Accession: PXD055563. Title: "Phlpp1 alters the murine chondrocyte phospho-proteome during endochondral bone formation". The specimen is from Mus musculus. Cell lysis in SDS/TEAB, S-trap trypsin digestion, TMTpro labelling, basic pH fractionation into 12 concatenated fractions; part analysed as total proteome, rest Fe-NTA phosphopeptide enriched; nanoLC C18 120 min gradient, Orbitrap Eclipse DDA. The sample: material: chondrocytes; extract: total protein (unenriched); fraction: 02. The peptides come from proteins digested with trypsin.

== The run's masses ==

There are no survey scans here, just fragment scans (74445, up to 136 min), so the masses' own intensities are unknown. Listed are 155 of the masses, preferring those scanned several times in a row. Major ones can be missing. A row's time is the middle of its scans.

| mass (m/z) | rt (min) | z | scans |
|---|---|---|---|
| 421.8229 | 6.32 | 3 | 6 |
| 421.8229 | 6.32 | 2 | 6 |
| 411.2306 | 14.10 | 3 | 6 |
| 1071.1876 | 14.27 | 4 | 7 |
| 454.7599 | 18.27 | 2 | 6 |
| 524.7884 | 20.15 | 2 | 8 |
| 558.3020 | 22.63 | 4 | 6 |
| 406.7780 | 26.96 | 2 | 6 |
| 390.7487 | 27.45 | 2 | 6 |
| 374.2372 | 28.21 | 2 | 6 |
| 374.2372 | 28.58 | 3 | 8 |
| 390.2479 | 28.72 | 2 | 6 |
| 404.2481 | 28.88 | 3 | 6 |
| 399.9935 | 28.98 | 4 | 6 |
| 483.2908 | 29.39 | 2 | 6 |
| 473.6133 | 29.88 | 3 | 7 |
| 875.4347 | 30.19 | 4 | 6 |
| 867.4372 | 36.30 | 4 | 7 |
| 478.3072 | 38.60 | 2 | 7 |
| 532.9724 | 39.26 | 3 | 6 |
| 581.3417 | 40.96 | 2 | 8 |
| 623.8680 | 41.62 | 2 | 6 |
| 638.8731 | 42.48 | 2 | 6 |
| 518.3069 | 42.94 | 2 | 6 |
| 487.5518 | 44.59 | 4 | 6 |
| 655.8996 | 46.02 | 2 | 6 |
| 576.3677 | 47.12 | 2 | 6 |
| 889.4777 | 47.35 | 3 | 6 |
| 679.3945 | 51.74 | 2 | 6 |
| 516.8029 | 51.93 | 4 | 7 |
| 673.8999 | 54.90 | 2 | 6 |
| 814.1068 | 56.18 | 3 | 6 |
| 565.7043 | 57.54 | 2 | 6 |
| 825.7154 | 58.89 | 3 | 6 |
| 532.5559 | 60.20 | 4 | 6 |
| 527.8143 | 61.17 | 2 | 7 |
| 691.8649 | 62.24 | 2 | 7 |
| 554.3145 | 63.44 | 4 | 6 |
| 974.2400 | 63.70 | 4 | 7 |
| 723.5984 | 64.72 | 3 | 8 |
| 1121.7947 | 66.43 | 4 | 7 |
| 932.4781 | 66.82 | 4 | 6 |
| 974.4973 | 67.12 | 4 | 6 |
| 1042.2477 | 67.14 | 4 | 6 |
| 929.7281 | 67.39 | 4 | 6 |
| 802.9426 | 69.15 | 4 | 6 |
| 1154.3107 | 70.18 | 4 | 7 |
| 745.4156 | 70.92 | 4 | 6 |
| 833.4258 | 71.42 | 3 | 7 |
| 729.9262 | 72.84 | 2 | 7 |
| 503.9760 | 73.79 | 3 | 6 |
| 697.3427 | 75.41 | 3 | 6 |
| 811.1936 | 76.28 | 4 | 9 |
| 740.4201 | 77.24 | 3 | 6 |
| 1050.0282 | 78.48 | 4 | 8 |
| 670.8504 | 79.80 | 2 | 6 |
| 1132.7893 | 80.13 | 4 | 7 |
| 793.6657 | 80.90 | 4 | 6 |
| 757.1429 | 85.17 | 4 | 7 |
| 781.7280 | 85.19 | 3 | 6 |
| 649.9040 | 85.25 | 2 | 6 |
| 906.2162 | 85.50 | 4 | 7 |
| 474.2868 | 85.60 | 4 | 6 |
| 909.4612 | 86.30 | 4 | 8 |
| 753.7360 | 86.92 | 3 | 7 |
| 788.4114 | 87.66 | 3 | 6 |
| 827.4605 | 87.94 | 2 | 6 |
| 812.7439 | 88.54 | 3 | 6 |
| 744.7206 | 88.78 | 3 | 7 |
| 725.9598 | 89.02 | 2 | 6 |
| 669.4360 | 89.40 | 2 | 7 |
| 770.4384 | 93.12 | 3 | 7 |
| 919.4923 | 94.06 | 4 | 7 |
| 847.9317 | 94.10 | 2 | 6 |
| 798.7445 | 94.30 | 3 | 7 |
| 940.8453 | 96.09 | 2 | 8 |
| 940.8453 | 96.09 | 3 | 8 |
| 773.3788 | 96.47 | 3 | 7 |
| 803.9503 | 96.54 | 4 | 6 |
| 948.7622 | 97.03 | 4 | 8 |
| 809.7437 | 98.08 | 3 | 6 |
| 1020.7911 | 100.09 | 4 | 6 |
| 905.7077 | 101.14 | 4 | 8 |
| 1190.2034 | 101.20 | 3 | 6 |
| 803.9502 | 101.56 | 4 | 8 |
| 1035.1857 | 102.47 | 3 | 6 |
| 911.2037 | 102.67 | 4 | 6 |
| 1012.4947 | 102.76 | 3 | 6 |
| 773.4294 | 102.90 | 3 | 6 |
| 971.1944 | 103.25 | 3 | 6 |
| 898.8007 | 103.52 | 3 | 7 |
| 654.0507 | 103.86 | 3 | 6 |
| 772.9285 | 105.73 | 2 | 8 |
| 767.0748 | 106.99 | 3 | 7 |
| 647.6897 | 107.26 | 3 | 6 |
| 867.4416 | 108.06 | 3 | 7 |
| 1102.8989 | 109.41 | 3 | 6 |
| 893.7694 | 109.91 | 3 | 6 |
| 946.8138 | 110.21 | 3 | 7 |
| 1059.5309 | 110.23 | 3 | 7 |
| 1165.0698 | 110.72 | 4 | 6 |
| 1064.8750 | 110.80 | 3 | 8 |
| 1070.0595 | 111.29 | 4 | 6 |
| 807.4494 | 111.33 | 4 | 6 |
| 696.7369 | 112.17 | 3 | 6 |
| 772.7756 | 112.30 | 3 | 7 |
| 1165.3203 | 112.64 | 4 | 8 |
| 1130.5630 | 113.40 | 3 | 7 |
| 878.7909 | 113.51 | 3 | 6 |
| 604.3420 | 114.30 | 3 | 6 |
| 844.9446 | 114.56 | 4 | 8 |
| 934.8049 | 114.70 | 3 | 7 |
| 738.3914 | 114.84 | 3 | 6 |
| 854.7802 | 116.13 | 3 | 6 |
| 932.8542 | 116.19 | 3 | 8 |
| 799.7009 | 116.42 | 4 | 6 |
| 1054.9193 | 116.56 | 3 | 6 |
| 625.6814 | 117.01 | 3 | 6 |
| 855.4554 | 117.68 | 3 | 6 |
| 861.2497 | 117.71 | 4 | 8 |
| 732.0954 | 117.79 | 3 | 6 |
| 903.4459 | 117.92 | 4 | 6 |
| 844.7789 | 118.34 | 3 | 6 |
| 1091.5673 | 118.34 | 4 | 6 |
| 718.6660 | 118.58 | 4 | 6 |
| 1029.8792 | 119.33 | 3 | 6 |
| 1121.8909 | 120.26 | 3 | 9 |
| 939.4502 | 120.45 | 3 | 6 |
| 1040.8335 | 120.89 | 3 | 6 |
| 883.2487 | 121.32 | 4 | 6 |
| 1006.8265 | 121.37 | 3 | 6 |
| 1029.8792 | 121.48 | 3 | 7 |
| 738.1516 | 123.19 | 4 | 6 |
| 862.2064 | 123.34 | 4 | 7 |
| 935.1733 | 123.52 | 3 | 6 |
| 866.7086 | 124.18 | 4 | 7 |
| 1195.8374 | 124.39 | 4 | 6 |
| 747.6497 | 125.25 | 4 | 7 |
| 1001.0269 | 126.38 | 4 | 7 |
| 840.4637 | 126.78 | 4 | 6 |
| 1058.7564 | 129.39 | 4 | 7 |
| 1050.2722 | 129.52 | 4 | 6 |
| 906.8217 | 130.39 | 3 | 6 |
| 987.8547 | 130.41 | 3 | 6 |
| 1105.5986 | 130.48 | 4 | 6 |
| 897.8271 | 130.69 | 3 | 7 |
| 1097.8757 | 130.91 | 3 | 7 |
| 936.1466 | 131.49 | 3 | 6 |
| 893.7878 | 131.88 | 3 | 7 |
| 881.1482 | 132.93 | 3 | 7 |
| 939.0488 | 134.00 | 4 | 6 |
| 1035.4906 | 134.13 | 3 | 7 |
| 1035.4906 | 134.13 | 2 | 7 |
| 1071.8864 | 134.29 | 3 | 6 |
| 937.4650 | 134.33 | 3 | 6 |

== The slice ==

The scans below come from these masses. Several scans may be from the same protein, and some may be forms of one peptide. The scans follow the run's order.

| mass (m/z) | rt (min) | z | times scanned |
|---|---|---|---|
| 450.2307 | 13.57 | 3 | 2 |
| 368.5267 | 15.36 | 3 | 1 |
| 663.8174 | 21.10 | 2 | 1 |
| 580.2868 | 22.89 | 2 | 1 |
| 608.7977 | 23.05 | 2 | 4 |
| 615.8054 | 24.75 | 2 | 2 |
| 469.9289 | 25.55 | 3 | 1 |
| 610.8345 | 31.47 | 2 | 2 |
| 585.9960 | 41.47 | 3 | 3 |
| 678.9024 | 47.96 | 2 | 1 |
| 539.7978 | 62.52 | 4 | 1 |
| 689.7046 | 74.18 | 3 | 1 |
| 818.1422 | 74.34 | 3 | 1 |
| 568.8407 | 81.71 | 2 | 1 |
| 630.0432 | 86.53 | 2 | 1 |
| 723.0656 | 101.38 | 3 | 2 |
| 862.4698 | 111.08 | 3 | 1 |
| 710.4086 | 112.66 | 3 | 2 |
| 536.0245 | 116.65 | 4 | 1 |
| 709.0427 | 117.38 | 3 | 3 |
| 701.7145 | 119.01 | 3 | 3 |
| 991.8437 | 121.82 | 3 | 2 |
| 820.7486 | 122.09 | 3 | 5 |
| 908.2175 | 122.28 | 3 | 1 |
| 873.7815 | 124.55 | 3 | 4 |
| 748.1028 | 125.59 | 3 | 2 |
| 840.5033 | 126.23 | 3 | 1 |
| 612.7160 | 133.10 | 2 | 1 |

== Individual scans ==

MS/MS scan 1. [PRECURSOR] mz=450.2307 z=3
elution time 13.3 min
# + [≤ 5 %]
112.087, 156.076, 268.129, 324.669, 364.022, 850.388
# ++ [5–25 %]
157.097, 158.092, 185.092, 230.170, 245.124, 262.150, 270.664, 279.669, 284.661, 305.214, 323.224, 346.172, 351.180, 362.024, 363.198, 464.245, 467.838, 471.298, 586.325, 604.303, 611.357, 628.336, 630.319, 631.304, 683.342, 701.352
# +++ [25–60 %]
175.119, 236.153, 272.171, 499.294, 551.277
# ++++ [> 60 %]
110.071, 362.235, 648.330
Identified fragments:
  110.071 imm H
  112.087 imm R-NH3
  157.097 int PS-CO
  158.092 y1-NH3
  175.119 y1
  185.092 int PS
  245.124 y2-NH3
  262.150 y2
  284.661 b3-H2O^2
  305.214 cleaved tag
  324.669 y6^2
  346.172 y3-NH3
  351.180 b4^2
  362.235 b1
  363.198 y3
  464.245 y4
  471.298 a2
  499.294 b2
  551.277 y5
  586.325 b3
  630.319 y6-H2O
  631.304 y6-NH3
  648.330 y6
  683.342 b4-H2O
  701.352 b4
  850.388 y8
Ranking: {"[TMTpro]-GHSDPSTTSR": "99%"}
Source protein: Receptor-interacting serine/threonine-protein kinase 1 (Ripk1, Q60855)

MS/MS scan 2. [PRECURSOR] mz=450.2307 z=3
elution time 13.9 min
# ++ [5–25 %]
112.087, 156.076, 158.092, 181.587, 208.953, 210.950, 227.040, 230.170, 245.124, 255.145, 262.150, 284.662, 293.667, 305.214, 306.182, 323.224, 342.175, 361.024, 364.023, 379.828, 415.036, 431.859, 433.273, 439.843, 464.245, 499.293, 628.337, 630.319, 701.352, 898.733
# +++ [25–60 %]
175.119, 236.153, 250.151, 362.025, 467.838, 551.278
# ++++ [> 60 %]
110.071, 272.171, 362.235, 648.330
Same precursor as scan 1. Shared peaks include that scan's b1, b2, b4, y1, y2, y4, y5 and y6.
Identified fragments:
  110.071 imm H
  112.087 imm R-NH3
  158.092 y1-NH3
  175.119 y1
  245.124 y2-NH3
  250.151 b2^2
  262.150 y2
  284.662 b3-H2O^2
  293.667 b3^2
  305.214 cleaved tag
  342.175 b4-H2O^2
  362.235 b1
  464.245 y4
  499.293 b2
  551.278 y5
  630.319 y6-H2O
  648.330 y6
  701.352 b4
Ranking: {"[TMTpro]-GHSDPSTTSR": "99%"}
Source protein: Receptor-interacting serine/threonine-protein kinase 1 (Ripk1, Q60855)

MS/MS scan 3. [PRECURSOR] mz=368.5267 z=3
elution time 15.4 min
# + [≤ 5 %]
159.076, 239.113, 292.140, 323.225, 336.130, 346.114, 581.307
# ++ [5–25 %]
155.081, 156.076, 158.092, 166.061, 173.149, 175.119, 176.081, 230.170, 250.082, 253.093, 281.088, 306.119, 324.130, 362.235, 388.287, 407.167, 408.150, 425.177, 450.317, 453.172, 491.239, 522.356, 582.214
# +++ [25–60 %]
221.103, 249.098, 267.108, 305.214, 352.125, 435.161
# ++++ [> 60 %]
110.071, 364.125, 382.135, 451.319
Identified fragments:
  110.071 imm H
  239.113 a2
  249.098 b2-H2O
  253.093 int HD
  267.108 b2
  305.214 cleaved tag
  324.130 int HDA
  364.125 b3-H2O
  382.135 b3
  425.177 a4
  435.161 b4-H2O
  451.319 y1
  453.172 b4
  522.356 y2
  582.214 b5
Ranking: {"EHDAEAK[TMTpro]": "98%"}
Source protein: Protein O-glucosyltransferase 2 (Poglut2, Q9JHP7)

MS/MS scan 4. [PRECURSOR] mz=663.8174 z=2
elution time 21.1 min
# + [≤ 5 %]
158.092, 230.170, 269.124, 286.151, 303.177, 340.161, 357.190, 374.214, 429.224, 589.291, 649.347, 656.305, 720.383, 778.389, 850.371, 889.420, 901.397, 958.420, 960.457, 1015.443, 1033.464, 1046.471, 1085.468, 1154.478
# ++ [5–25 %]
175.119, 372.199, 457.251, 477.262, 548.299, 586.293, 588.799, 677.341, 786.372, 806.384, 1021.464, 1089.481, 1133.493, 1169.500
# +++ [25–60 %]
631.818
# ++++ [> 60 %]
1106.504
Identified fragments:
  158.092 y1-NH3
  175.119 y1
  286.151 y2-NH3
  303.177 y2
  357.190 y3-NH3
  374.214 y3
  457.251 y4-CH4SO
  477.262 b2
  548.299 b3
  586.293 y5-CH4SO
  631.818 prec-CH4SO^2
  649.347 a4
  677.341 b4
  778.389 a5
  786.372 y7-CH4SO
  806.384 b5
  850.371 y7
  889.420 b6-CH4SO
  901.397 y8-CH4SO
  960.457 b7-CH4SO
Ranking: {"[TMTpro]-GDAEEM[Oxidation]AQR": "99%"}
Source protein: Band 4.1-like protein 2 (Epb41l2, O70318)

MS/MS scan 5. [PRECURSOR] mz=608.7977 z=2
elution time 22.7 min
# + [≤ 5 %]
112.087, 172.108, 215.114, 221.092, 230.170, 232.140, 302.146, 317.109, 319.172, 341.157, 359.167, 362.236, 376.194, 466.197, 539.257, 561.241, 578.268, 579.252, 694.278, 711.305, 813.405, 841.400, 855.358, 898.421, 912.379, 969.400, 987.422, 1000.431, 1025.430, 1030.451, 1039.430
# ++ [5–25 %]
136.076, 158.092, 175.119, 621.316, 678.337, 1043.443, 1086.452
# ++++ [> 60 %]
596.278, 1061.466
Identified fragments:
  112.087 imm R-NH3
  136.076 imm Y
  158.092 y1-NH3
  175.119 y1
  215.114 y2-NH3
  221.092 int GY
  232.140 y2
  302.146 y3-NH3
  317.109 int GSDG
  319.172 y3
  359.167 y4-NH3
  362.236 b1
  376.194 y4
  539.257 y5
  578.268 y6-H2O
  579.252 y6-NH3
  596.278 y6
  621.316 b4
  678.337 b5
  694.278 y7-NH3
  711.305 y7
  813.405 a6
  841.400 b6
  855.358 y9
  898.421 b7
Ranking: {"[TMTpro]-GGSDGYGSGR": "99%"}
Source protein: Heterogeneous nuclear ribonucleoproteins A2/B1 (Hnrnpa2b1, O88569)

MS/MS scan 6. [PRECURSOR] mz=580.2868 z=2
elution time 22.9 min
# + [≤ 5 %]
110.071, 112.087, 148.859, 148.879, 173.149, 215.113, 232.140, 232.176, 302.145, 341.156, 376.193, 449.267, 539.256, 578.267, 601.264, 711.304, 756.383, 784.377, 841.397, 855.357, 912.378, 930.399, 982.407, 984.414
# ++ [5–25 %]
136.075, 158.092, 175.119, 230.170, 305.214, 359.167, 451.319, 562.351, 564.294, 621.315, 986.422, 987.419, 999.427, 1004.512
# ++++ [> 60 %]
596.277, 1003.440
Compared with scan 5, the neutral mass is about 57.02 Da lighter. The peaks in common include that scan's y1, y2, y4, y5, y6 and y7. Moved by the same mass: that scan's b4 to 564.294 (b3 here), b5 to 621.315 (b4 here), b6 to 784.377 (b5 here), b7 to 841.397 (b6 here).
Identified fragments:
  112.087 imm R-NH3
  136.075 imm Y
  158.092 y1-NH3
  175.119 y1
  215.113 y2-NH3
  232.140 y2
  302.145 y3-NH3
  305.214 cleaved tag
  359.167 y4-NH3
  376.193 y4
  449.267 b2
  539.256 y5
  564.294 b3
  578.267 y6-H2O
  596.277 y6
  621.315 b4
  711.304 y7
  756.383 a5
  784.377 b5
  841.397 b6
Ranking: {"[TMTpro]-GSDGYGSGR": "99%"}
Source protein: Heterogeneous nuclear ribonucleoproteins A2/B1 (Hnrnpa2b1, O88569)

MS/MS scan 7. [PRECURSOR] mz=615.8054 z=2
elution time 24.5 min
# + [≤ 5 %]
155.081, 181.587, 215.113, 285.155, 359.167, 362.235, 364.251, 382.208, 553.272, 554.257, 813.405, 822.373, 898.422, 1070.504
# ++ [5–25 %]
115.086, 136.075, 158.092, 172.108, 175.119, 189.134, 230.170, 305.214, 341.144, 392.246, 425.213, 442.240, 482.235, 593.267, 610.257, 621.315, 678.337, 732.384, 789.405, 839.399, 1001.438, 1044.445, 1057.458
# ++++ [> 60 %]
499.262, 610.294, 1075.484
Compared with scan 5, this peptide measures about 14.02 Da heavier. Shared peaks include that scan's b1, b4, b5 and b7. Shifted by that mass: that scan's y1 to 189.134, y5 to 553.272, y6 to 610.294.
Identified fragments:
  136.075 imm Y
  172.108 y1-NH3
  189.134 y1
  305.214 cleaved tag
  362.235 b1
  553.272 y5
  593.267 y6-NH3
  610.294 y6
  621.315 b4
  678.337 b5
  898.422 b7
Ranking: {"[TMTpro]-GGSDGYGSGR[Methyl]": "50%"}
Source protein: Heterogeneous nuclear ribonucleoproteins A2/B1 (Hnrnpa2b1, O88569), if the peptide is right

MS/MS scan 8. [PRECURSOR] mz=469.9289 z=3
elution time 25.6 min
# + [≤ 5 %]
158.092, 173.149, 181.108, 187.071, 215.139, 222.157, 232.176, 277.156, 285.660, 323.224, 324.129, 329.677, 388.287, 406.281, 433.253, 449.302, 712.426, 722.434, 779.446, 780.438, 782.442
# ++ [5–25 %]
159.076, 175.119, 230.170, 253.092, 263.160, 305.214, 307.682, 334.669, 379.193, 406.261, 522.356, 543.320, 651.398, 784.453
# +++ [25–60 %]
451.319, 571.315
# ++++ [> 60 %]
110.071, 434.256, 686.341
Relative to scan 3, this peptide measures about 304.21 Da heavier. Recurring here: that scan's y1 and y2. Shifted by that mass: that scan's b2 to 571.315, b3 to 686.341.
Identified fragments:
  110.071 imm H
  159.076 int DA-CO
  187.071 int DA
  253.092 int HD
  277.156 b2-H2O^2
  305.214 cleaved tag
  324.129 int HDA
  334.669 b3-H2O^2
  379.193 b4^2
  406.261 a1
  434.256 b1
  451.319 y1
  522.356 y2
  543.320 a2
  571.315 b2
  651.398 y3
  686.341 b3
  722.434 y4
Ranking: {"[TMTpro]-EHDAEAK[TMTpro]": "99%"}
Source protein: Protein O-glucosyltransferase 2 (Poglut2, Q9JHP7)

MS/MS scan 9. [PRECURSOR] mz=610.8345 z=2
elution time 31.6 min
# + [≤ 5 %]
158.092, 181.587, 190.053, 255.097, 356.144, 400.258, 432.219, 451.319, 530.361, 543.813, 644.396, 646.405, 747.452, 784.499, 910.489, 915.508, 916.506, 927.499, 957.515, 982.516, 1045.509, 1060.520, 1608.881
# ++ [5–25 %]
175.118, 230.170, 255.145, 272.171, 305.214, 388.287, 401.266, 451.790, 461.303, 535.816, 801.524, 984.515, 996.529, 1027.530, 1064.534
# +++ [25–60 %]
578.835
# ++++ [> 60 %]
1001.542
Identified fragments:
  158.092 y1-NH3
  175.118 y1
  190.053 b1
  255.097 b2-CH4SO
  255.145 y2-NH3
  272.171 y2
  305.214 cleaved tag
  356.144 b3-CH4SO
  401.266 y4^2
  451.790 y5^2
  578.835 prec-CH4SO^2
  784.499 y4-NH3
  801.524 y4
Ranking: {"[Acetyl]-M[Oxidation]ETPK[TMTpro]PR": "99%"}
Source protein: Interferon regulatory factor 3 (Irf3, P70671)

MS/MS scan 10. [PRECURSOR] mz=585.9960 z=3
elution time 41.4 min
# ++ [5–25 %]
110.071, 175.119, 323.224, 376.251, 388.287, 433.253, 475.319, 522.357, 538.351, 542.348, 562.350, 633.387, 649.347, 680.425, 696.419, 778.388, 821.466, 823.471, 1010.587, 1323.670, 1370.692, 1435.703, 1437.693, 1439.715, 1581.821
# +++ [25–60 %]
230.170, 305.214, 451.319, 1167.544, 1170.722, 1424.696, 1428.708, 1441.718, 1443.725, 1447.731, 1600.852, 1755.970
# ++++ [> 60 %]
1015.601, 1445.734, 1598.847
Identified fragments:
  305.214 cleaved tag
  433.253 y4^2
  451.319 y1
  562.350 y2-H2O
  649.347 b3
  778.388 b4
  1755.970 prec
Ranking: {"[TMTpro]-SQEELREEK[TMTpro]": "90%"}
Source protein: Afadin (Afdn, Q9QZQ1)

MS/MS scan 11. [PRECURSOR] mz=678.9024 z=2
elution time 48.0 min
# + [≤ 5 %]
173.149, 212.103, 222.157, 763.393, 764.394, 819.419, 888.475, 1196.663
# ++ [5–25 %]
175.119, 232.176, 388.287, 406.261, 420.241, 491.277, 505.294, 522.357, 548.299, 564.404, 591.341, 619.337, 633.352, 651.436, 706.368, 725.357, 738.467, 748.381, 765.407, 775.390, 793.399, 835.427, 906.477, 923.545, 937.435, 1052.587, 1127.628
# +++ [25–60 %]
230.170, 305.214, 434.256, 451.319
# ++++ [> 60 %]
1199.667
Identified fragments:
  305.214 cleaved tag
  406.261 a1
  434.256 b1
  451.319 y1
  491.277 b2
  548.299 b3
  564.404 y2
  591.341 a4
  619.337 b4
  651.436 y3
  706.368 b5
  738.467 y4
  765.407 a6
  775.390 b6-H2O
  793.399 b6
  888.475 b7-H2O
  906.477 b7
  923.545 y7
Ranking: {"[TMTpro]-EGGASSLK[TMTpro]": "99%"}
Source protein: Interferon regulatory factor 3 (Irf3, P70671)

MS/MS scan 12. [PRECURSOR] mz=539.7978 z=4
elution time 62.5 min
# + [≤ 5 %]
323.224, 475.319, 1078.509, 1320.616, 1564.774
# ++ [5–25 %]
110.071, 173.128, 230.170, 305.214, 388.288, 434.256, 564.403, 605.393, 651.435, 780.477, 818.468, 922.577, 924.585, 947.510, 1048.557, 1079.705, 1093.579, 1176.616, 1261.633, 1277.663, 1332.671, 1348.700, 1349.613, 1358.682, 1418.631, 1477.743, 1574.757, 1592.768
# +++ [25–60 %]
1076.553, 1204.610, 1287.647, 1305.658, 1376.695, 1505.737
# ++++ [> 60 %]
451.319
Identified fragments:
  305.214 cleaved tag
  434.256 b1
  451.319 y1
  564.403 y2
  651.435 y3
  780.477 y4
  818.468 b4
  947.510 b5
  1048.557 a6
  1076.553 b6
  1176.616 a7
  1204.610 b7
  1277.663 a8
  1287.647 b8-H2O
  1305.658 b8
  1348.700 a9
  1358.682 b9-H2O
  1376.695 b9
  1477.743 a10
  1505.737 b10
  1564.774 a11
  1574.757 b11-H2O
  1592.768 b11
Ranking: {"[TMTpro]-ELRDEEQTAESIK[TMTpro]": "99%"}
Source protein: DNA replication licensing factor MCM6 (Mcm6, P97311)

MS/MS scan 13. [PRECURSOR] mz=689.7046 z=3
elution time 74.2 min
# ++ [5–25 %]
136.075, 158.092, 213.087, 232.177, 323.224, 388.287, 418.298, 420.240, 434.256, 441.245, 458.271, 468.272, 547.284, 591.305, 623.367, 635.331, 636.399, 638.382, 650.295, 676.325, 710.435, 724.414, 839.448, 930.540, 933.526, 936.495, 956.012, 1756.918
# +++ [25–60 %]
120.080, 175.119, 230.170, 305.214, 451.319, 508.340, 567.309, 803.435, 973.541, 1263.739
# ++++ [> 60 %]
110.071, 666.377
Identified fragments:
  110.071 imm H
  120.080 imm F
  213.087 int PD
  305.214 cleaved tag
  420.240 b1
  451.319 y1
  508.340 y2
  567.309 b2
  623.367 y3
  638.382 a3
  666.377 b3
  724.414 y4
  803.435 b4
  839.448 y5
  936.495 y6
  973.541 b6
Ranking: {"[TMTpro]-DFVHLGASPDTN[Deamidated]GK[TMTpro]": "99%"}
Source protein: Interferon regulatory factor 3 (Irf3, P70671)

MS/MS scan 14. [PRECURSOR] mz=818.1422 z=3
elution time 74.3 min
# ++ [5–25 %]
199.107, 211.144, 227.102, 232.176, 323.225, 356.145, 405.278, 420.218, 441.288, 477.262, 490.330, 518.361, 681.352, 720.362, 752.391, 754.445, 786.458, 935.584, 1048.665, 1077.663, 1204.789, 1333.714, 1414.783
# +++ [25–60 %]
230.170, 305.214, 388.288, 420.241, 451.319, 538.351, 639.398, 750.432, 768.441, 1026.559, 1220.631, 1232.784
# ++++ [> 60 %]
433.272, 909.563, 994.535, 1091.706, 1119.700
Identified fragments:
  199.107 int PE-CO
  211.144 int PL
  227.102 int PE
  305.214 cleaved tag
  356.145 int EPE
  420.241 b1
  451.319 y1
  477.262 b2
  490.330 int GK[TMTpro]
  538.351 y2
  639.398 y3
  750.432 y4-H2O
  768.441 y4
  909.563 b3
  994.535 y6
  1091.706 a5
  1119.700 b5
  1204.789 a6
  1220.631 y8
  1232.784 b6
  1333.714 y9
Ranking: {"[TMTpro]-DGK[TMTpro]PLLPEPEETSK[TMTpro]": "99%"}
Source protein: Calpastatin (Cast, P51125)

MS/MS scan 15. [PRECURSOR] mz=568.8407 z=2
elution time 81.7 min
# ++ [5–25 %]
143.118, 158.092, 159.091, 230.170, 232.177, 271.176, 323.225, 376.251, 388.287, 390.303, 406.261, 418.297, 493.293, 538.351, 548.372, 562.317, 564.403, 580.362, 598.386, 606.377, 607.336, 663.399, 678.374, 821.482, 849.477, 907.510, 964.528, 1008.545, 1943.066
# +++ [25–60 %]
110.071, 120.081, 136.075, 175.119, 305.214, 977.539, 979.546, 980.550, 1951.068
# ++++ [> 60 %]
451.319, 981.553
Identified fragments:
  158.092 y1-NH3
  159.091 imm W
  175.119 y1
  271.176 y2-NH3
  305.214 cleaved tag
  406.261 b1
  493.293 b2
  606.377 b3
  663.399 b4
  821.482 a5
  849.477 b5
Ranking: {"[TMTpro]-TSIGWLR": "99%"}
Source protein: Dual E2 ubiquitin-conjugating enzyme/E3 ubiquitin-protein ligase BIRC6 (Birc6, O88738)

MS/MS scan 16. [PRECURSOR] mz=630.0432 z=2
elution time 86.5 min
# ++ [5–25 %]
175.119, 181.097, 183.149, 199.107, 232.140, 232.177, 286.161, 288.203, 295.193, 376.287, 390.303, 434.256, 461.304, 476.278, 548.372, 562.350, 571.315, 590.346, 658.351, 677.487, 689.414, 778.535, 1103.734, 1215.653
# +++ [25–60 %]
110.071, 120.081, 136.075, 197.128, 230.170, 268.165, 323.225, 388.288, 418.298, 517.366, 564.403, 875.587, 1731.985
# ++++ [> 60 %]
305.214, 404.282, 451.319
Identified fragments: nothing assigned
Ranking: no peptide assigned

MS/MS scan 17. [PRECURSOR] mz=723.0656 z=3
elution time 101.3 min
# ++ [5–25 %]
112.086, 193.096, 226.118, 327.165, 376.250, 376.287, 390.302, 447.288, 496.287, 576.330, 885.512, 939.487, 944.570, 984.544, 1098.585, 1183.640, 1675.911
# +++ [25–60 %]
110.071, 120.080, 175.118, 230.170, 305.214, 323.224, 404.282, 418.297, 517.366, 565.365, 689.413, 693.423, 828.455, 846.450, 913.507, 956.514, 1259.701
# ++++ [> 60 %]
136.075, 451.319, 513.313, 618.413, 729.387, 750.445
Identified fragments:
  112.086 imm R-NH3
  120.080 imm F
  136.075 imm Y
  175.118 y1
  226.118 int PQ
  305.214 cleaved tag
  390.302 a1
  418.297 b1
  496.287 y4-NH3
  513.313 y4
  565.365 b2
  693.423 b3
  729.387 y6
  750.445 b4
  828.455 y7
  885.512 a5
  913.507 b5
  939.487 y8-NH3
  956.514 y8
  984.544 b6
  1098.585 b7
  1183.640 y10
Ranking: {"[TMTpro]-LFQGYANLQVSEPQIR": "99%"}
Source protein: Protein O-glucosyltransferase 2 (Poglut2, Q9JHP7)

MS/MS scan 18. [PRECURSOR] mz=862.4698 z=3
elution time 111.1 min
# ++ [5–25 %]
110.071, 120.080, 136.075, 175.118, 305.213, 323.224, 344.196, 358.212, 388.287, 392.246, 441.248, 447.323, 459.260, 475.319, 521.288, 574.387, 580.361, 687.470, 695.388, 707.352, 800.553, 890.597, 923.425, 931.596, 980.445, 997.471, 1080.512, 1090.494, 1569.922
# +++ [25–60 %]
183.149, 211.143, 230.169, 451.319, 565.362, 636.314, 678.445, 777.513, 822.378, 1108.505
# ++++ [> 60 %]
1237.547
Identified fragments:
  120.080 imm F
  183.149 int PL-CO
  211.143 int PL
  305.213 cleaved tag
  358.212 int PLF
  392.246 b1
  451.319 y1
  459.260 int PLFT
  521.288 b2
  565.362 y2
  636.314 b3
  678.445 y3
  707.352 b4
  777.513 y4
  822.378 b5
  890.597 y5
  923.425 b6
  980.445 b7
  1080.512 a8
  1090.494 b8-H2O
  1108.505 b8
  1237.547 b9
Ranking: {"[TMTpro]-SEDADTGQEPLFTIVINK[TMTpro]": "99%"}
Source protein: Rhotekin (Rtkn, Q8C6B2)

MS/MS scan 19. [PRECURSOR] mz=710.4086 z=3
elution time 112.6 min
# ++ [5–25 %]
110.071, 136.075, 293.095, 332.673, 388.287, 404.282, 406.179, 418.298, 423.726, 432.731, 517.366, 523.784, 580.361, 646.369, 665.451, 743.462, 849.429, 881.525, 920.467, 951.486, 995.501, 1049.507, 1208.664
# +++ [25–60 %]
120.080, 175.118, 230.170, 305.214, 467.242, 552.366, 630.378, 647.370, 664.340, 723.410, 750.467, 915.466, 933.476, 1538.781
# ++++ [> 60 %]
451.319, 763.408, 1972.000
Identified fragments:
  305.214 cleaved tag
  451.319 y1
  552.366 y2
  664.340 b4
  665.451 y3
  763.408 b5
  881.525 y5
  933.476 b7-H2O
  951.486 b7
Ranking: {"[TMTpro]-AGC[Carbamidomethyl]AVTSLLASELTK[TMTpro]": "99%"}
Source protein: Protein diaphanous homolog 1 (Diaph1, O08808)

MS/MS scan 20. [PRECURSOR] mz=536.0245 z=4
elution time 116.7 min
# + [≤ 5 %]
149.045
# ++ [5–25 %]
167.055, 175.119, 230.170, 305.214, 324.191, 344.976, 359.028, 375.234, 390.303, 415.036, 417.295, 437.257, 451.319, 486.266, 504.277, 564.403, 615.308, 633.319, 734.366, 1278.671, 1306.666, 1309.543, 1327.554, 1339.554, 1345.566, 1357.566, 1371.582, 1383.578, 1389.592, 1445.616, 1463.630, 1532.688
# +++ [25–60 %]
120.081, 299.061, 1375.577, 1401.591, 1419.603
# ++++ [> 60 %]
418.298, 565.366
Identified fragments:
  120.081 imm F
  175.119 y1
  305.214 cleaved tag
  375.234 y3
  390.303 a1
  418.298 b1
  486.266 y4-H2O
  504.277 y4
  565.366 b2
  615.308 y5-H2O
  633.319 y5
  734.366 y6
  1278.671 a9
  1306.666 b9
  1389.592 y12-NH3
  1445.616 y13-H2O
  1463.630 y13
Ranking: {"[TMTpro]-LFIGGLSFETTEESLR and a calcium ion in place of two protons (+37.947 Da), position not fixed by the fragments": "90%"}
Source protein: Heterogeneous nuclear ribonucleoproteins A2/B1 (Hnrnpa2b1, O88569)

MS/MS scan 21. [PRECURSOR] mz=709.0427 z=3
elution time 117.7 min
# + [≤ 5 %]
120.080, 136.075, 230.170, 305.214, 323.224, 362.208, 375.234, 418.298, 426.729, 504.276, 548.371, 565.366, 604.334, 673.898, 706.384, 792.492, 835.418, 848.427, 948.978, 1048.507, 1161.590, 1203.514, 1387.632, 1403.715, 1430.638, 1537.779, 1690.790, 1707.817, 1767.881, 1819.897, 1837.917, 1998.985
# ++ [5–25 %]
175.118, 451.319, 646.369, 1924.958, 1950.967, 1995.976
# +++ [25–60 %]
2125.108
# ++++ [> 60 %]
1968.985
Compared with scan 20, the neutral mass is about 15.96 Da lighter. The peaks in common include scan 20's b1, b2, y1, y3 and y4.
Identified fragments:
  120.080 imm F
  175.118 y1
  305.214 cleaved tag
  375.234 y3
  418.298 b1
  504.276 y4
  565.366 b2
  792.492 b5
  835.418 y7
  1203.514 y10-NH3
  1430.638 y13-NH3
  1690.790 y15-NH3
  1707.817 y15
  1819.897 b14-H2O
  1837.917 b14
  2125.108 prec
Ranking: {"[TMTpro]-LFIGGLSFETTEESLR and a sodium ion in place of a proton (+21.982 Da), position not fixed by the fragments": "90%"}
Source protein: Heterogeneous nuclear ribonucleoproteins A2/B1 (Hnrnpa2b1, O88569)

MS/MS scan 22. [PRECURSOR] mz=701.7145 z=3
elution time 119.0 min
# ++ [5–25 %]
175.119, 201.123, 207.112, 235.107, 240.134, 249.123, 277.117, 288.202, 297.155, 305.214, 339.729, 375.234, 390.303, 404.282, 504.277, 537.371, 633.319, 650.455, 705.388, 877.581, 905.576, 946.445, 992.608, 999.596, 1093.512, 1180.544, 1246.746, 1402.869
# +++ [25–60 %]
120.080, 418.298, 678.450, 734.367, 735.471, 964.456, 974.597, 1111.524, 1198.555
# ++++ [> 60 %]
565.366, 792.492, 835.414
Compared with scan 21, this peptide measures about 21.98 Da lighter. The peaks in common include scan 21's b1, b2, b5, y1, y3, y4 and y7.
Identified fragments:
  120.080 imm F
  175.119 y1
  201.123 int LS
  207.112 int SF-CO
  235.107 int SF
  249.123 int FE-CO
  277.117 int FE
  288.202 y2
  305.214 cleaved tag
  375.234 y3
  390.303 a1
  418.298 b1
  504.277 y4
  537.371 a2
  565.366 b2
  633.319 y5
  650.455 a3
  678.450 b3
  734.367 y6
  735.471 b4
  792.492 b5
  835.414 y7
  877.581 a6
  905.576 b6
  946.445 y8-H2O
  964.456 y8
  974.597 b7-H2O
  992.608 b7
  1093.512 y9-H2O
  1111.524 y9
  1180.544 y10-H2O
  1198.555 y10
Ranking: {"[TMTpro]-LFIGGLSFETTEESLR": "99%"}
Source protein: Heterogeneous nuclear ribonucleoproteins A2/B1 (Hnrnpa2b1, O88569)

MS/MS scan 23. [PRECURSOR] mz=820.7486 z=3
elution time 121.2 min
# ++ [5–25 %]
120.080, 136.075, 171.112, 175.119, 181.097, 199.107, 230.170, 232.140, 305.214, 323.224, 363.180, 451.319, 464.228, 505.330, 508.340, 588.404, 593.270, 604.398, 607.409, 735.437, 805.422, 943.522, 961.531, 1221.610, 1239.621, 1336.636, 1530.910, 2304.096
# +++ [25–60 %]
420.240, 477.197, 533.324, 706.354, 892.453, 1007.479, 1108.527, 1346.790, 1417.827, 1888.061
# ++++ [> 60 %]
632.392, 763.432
Identified fragments:
  136.075 imm Y
  171.112 int PT-CO
  175.119 y1
  181.097 int PT-H2O
  199.107 int PT
  232.140 y2
  305.214 cleaved tag
  363.180 y3
  420.240 b1
  464.228 y4
  477.197 int PTYD
  505.330 a2
  533.324 b2
  593.270 y5
  604.398 a3
  632.392 b3
  706.354 y6
  735.437 a4
  763.432 b4
  805.422 y7
  892.453 y8
  943.522 b6-H2O
  961.531 b6
  1007.479 y9
  1108.527 y10
  1221.610 y11
  1239.621 b8
  1336.636 y12
Ranking: {"[TMTpro]-DIVMPTYDLTDSVLETMGR": "99%"}
Source protein: Protein O-glucosyltransferase 2 (Poglut2, Q9JHP7)

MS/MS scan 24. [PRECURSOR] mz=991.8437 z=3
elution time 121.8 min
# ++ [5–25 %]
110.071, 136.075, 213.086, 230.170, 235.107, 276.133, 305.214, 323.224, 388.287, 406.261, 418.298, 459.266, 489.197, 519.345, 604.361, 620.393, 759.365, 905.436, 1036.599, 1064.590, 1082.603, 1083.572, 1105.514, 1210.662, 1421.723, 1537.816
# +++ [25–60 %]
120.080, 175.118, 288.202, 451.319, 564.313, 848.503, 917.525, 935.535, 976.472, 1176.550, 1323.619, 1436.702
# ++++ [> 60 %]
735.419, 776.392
Identified fragments:
  120.080 imm F
  175.118 y1
  213.086 int PD
  235.107 int SF
  276.133 int FQ
  288.202 y2
  305.214 cleaved tag
  406.261 b1
  489.197 int EPDF
  519.345 b2
  564.313 y4
  620.393 b3
  735.419 b4
  759.365 y6-NH3
  776.392 y6
  848.503 b5
  905.436 y7
  917.525 b6-H2O
  935.535 b6
  976.472 y8
  1064.590 b7-H2O
  1082.603 b7
  1105.514 y9
  1176.550 y10
  1210.662 b8
  1323.619 y11
  1421.723 b10-NH3
  1436.702 y12
  1537.816 b11
Ranking: {"[TMTpro]-TLTDISFQNNVLFAEAEPDFELR": "99%"}
Source protein: Rhotekin (Rtkn, Q8C6B2)

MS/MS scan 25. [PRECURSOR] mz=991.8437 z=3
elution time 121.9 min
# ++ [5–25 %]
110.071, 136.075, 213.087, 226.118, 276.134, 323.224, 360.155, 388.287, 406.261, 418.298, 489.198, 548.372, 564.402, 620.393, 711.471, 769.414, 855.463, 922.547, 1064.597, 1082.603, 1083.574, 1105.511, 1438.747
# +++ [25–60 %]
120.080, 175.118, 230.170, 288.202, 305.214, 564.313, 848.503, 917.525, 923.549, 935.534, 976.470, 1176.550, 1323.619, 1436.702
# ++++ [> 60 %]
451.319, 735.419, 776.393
The same precursor as scan 24 and at about the same time. Recurring here: that scan's y2, y4, y6, y8, y9, y10, y11 and y12.
Identified fragments:
  120.080 imm F
  175.118 y1
  213.087 int PD
  276.134 int FQ
  288.202 y2
  305.214 cleaved tag
  360.155 int PDF
  406.261 b1
  489.198 int EPDF
  564.313 y4
  620.393 b3
  735.419 b4
  776.393 y6
  848.503 b5
  917.525 b6-H2O
  935.534 b6
  976.470 y8
  1064.597 b7-H2O
  1082.603 b7
  1105.511 y9
  1176.550 y10
  1323.619 y11
  1436.702 y12
  1438.747 b10
Ranking: {"[TMTpro]-TLTDISFQNNVLFAEAEPDFELR": "99%"}
Source protein: Rhotekin (Rtkn, Q8C6B2)

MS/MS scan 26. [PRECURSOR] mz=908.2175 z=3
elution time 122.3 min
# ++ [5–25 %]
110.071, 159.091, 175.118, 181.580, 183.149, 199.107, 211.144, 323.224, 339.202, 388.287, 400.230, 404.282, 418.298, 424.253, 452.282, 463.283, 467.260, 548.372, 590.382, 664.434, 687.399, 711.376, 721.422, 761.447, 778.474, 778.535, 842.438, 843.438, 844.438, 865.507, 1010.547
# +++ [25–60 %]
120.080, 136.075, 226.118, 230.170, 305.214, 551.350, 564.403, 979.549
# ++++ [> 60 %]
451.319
Identified fragments:
  120.080 imm F
  226.118 int PQ
  305.214 cleaved tag
  339.202 int PQI
  451.319 y1
  452.282 b1
  467.260 int PQIQ
  551.350 b2
  564.403 y2
  664.434 b3
  761.447 b4-NH3
  778.474 b4
  778.535 y4
  865.507 b5
  979.549 b6
Ranking: {"[TMTpro]-FVLNSNITSVPQIQVTLLK[TMTpro]": "99%"}
Source protein: Dual E2 ubiquitin-conjugating enzyme/E3 ubiquitin-protein ligase BIRC6 (Birc6, O88738)

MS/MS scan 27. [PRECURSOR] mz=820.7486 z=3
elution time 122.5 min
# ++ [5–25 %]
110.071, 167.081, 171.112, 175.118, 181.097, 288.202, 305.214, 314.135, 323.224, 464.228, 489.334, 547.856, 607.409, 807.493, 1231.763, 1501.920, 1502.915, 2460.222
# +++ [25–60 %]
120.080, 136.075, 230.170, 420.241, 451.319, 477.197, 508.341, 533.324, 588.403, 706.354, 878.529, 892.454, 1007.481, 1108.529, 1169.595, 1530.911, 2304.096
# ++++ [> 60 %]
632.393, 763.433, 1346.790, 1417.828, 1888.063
The same precursor as scan 23. The peaks in common include scan 23's b3, b4, y1, y4, y6, y8, y9 and y10.
Identified fragments:
  136.075 imm Y
  175.118 y1
  305.214 cleaved tag
  420.241 b1
  464.228 y4
  477.197 int PTYD
  533.324 b2
  632.393 b3
  706.354 y6
  763.433 b4
  892.454 y8
  1007.481 y9
  1108.529 y10
  2460.222 prec
Ranking: {"[TMTpro]-DIVMPTYDLTDSVLETMGR": "99%"}
Source protein: Protein O-glucosyltransferase 2 (Poglut2, Q9JHP7)

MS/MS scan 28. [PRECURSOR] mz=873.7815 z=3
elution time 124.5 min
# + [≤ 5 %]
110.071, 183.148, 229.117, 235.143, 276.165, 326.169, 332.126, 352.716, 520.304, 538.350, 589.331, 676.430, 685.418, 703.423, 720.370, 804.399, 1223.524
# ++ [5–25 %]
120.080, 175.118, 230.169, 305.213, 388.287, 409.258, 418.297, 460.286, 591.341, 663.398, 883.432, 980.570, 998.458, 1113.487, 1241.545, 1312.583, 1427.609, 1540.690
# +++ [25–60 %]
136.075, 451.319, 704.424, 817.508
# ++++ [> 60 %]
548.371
Identified fragments:
  136.075 imm Y
  175.118 y1
  229.117 int ID
  276.165 y2
  305.213 cleaved tag
  332.126 int MEA
  460.286 y4
  520.304 b3
  589.331 y5
  591.341 b4
  676.430 a5
  704.424 b5
  720.370 y6
  817.508 b6
  883.432 y7
  980.570 b7
  998.458 y8
  1113.487 y9
  1223.524 y10-H2O
  1241.545 y10
  1312.583 y11
  1427.609 y12
  1540.690 y13
Ranking: {"[TMTpro]-GTGALIYVIDAQDDYMEALTR": "99%"}
Source protein: Ras-related GTP-binding protein C (Rragc, Q99K70)

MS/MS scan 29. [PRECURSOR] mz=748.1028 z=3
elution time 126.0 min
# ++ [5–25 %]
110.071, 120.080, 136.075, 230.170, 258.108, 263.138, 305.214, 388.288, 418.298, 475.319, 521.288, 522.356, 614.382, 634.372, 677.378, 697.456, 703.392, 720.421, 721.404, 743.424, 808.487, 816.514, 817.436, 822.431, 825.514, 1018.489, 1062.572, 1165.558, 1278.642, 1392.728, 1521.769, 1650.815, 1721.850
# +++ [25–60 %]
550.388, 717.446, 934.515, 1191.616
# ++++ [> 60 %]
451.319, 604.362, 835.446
Identified fragments:
  120.080 imm F
  258.108 int QE
  305.214 cleaved tag
  451.319 y1
  521.288 b2
  550.388 y2
  634.372 b3
  697.456 y3
  703.392 b4-H2O
  721.404 b4
  808.487 y4-NH3
  817.436 b5-H2O
  825.514 y4
  835.446 b5
  934.515 b6
  1062.572 b7
  1191.616 b8
Ranking: {"[TMTpro]-TDLSNVQELLQFVK[TMTpro]": "99%"}
Source protein: Protein O-glucosyltransferase 1 (Poglut1, Q8BYB9)

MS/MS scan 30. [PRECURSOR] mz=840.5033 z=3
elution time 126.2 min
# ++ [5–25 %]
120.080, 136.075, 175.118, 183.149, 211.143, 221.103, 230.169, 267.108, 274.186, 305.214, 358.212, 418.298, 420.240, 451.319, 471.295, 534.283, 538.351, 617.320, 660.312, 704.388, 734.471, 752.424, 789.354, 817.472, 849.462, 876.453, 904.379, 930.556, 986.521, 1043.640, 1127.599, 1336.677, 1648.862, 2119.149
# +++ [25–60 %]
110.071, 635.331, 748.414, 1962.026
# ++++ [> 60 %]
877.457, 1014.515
Identified fragments:
  305.214 cleaved tag
  420.240 b1
  451.319 y1
  538.351 y2
  704.388 b4
  734.471 y4
  817.472 b5
  930.556 b6
  1043.640 b7
Ranking: {"[TMTpro]-DLNGILLLDTALQTPVSK[TMTpro]": "90%"}
Source protein: Dual E2 ubiquitin-conjugating enzyme/E3 ubiquitin-protein ligase BIRC6 (Birc6, O88738)
Further peaks fit a co-eluting peptide: [TMTpro]-DNTIEHLLPLFLAQLK[TMTpro]DEC[Carbamidomethyl]PEVR, charge 4, m/z 840.46; its peaks: y1 175.118, y2 274.186, b2 534.283, b3 635.331, y5 660.312, b4 748.414, y6 789.354, b5 877.457, y7 904.379, b6 1014.515, b7 1127.599, y8 1336.677, y11 1648.862, y15 2119.149

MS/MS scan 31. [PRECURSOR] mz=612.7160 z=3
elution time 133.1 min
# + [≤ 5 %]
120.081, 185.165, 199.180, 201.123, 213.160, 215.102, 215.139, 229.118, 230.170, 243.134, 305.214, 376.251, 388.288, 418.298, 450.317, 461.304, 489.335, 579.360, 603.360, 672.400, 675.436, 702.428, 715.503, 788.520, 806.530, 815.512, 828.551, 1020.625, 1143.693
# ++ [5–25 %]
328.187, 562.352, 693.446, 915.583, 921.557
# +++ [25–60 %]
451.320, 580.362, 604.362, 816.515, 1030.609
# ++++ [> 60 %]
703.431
Identified fragments:
  185.165 int VI-CO
  201.123 int LD-CO
  213.160 int VI
  215.102 int DV
  215.139 int LE-CO
  229.118 int LD
  243.134 int LE
  305.214 cleaved tag
  328.187 int LDV
  376.251 b1
  451.320 y1
  489.335 b2
  562.352 y2-H2O
  580.362 y2
  604.362 b3
  675.436 y3-H2O
  693.446 y3
  703.431 b4
  788.520 y4-H2O
  806.530 y4
  816.515 b5
  915.583 b6
  921.557 y5
  1020.625 y6
  1030.609 b7
  1143.693 b8
Ranking: {"[TMTpro]-ALDVIVDLLEK[TMTpro]": "99%"}
Source protein: Secernin-3 (Scrn3, Q3TMH2)

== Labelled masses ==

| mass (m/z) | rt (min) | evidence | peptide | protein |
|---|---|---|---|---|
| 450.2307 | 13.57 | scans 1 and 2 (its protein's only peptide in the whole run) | [TMTpro]-GHSDPSTTSR | Ripk1 (rests on one peptide) |
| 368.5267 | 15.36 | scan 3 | EHDAEAK[TMTpro] | Poglut2 |
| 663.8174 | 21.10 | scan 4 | [TMTpro]-GDAEEM[Oxidation]AQR | Epb41l2 |
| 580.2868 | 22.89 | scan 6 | [TMTpro]-GSDGYGSGR | Hnrnpa2b1 |
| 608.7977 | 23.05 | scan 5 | [TMTpro]-GGSDGYGSGR | Hnrnpa2b1 |
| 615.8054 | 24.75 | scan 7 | [TMTpro]-GGSDGYGSGR[Methyl] (uncertain) | Hnrnpa2b1, if the peptide is right |
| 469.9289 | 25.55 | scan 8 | [TMTpro]-EHDAEAK[TMTpro] | Poglut2 |
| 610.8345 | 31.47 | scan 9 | [Acetyl]-M[Oxidation]ETPK[TMTpro]PR | Irf3 |
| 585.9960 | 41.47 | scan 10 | [TMTpro]-SQEELREEK[TMTpro] | Afdn |
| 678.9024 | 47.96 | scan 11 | [TMTpro]-EGGASSLK[TMTpro] | Irf3 |
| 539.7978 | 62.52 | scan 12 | [TMTpro]-ELRDEEQTAESIK[TMTpro] | Mcm6 |
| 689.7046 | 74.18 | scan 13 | [TMTpro]-DFVHLGASPDTN[Deamidated]GK[TMTpro] | Irf3 |
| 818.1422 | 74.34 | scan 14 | [TMTpro]-DGK[TMTpro]PLLPEPEETSK[TMTpro] | Cast |
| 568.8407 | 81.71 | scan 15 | [TMTpro]-TSIGWLR | Birc6 |
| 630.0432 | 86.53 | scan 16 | no label | - |
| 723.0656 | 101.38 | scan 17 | [TMTpro]-LFQGYANLQVSEPQIR | Poglut2 |
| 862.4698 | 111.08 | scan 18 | [TMTpro]-SEDADTGQEPLFTIVINK[TMTpro] | Rtkn |
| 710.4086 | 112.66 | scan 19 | [TMTpro]-AGC[Carbamidomethyl]AVTSLLASELTK[TMTpro] | Diaph1 |
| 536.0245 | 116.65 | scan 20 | [TMTpro]-LFIGGLSFETTEESLR with a calcium ion in place of two protons (+37.947 Da); the site is not settled | Hnrnpa2b1 |
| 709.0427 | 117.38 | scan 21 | [TMTpro]-LFIGGLSFETTEESLR + a sodium ion in place of a proton (+21.982 Da) (site open) | Hnrnpa2b1 |
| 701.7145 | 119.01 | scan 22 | [TMTpro]-LFIGGLSFETTEESLR | Hnrnpa2b1 |
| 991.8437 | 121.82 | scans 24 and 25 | [TMTpro]-TLTDISFQNNVLFAEAEPDFELR | Rtkn |
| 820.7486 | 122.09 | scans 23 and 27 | [TMTpro]-DIVMPTYDLTDSVLETMGR | Poglut2 |
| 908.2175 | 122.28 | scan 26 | [TMTpro]-FVLNSNITSVPQIQVTLLK[TMTpro] | Birc6 |
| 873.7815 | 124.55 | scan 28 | [TMTpro]-GTGALIYVIDAQDDYMEALTR | Rragc |
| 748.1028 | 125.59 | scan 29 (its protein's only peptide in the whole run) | [TMTpro]-TDLSNVQELLQFVK[TMTpro] | Poglut1 (rests on one peptide) |
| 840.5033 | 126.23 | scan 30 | [TMTpro]-DLNGILLLDTALQTPVSK[TMTpro] | Birc6 |
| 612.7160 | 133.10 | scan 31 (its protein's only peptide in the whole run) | [TMTpro]-ALDVIVDLLEK[TMTpro] | Scrn3 (rests on one peptide) |

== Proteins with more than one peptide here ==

- Scans 3, 8, 17, 23 and 27: 3 peptides of Protein O-glucosyltransferase 2 (Poglut2, Q9JHP7). These scans cover residues 264-282, 427-433 and 459-474 of its 502 residues.
- Scans 5, 6, 20, 21 and 22: 3 peptides of Heterogeneous nuclear ribonucleoproteins A2/B1 (Hnrnpa2b1, O88569). These scans cover residues 23-38 and 229-238 of its 353 residues. Scan 7 may belong here too.
- Scans 9, 11 and 13: 3 peptides of Interferon regulatory factor 3 (Irf3, P70671). These scans cover residues 1-7, 116-129 and 374-381 of its 419 residues.
- Scans 15, 26 and 30: 3 peptides of Dual E2 ubiquitin-conjugating enzyme/E3 ubiquitin-protein ligase BIRC6 (Birc6, O88738). These scans cover residues 142-159, 1112-1130 and 3349-3355 of its 4882 residues.
- Scans 18, 24 and 25: 2 peptides of Rhotekin (Rtkn, Q8C6B2). These scans cover residues 170-192 and 345-362 of its 564 residues.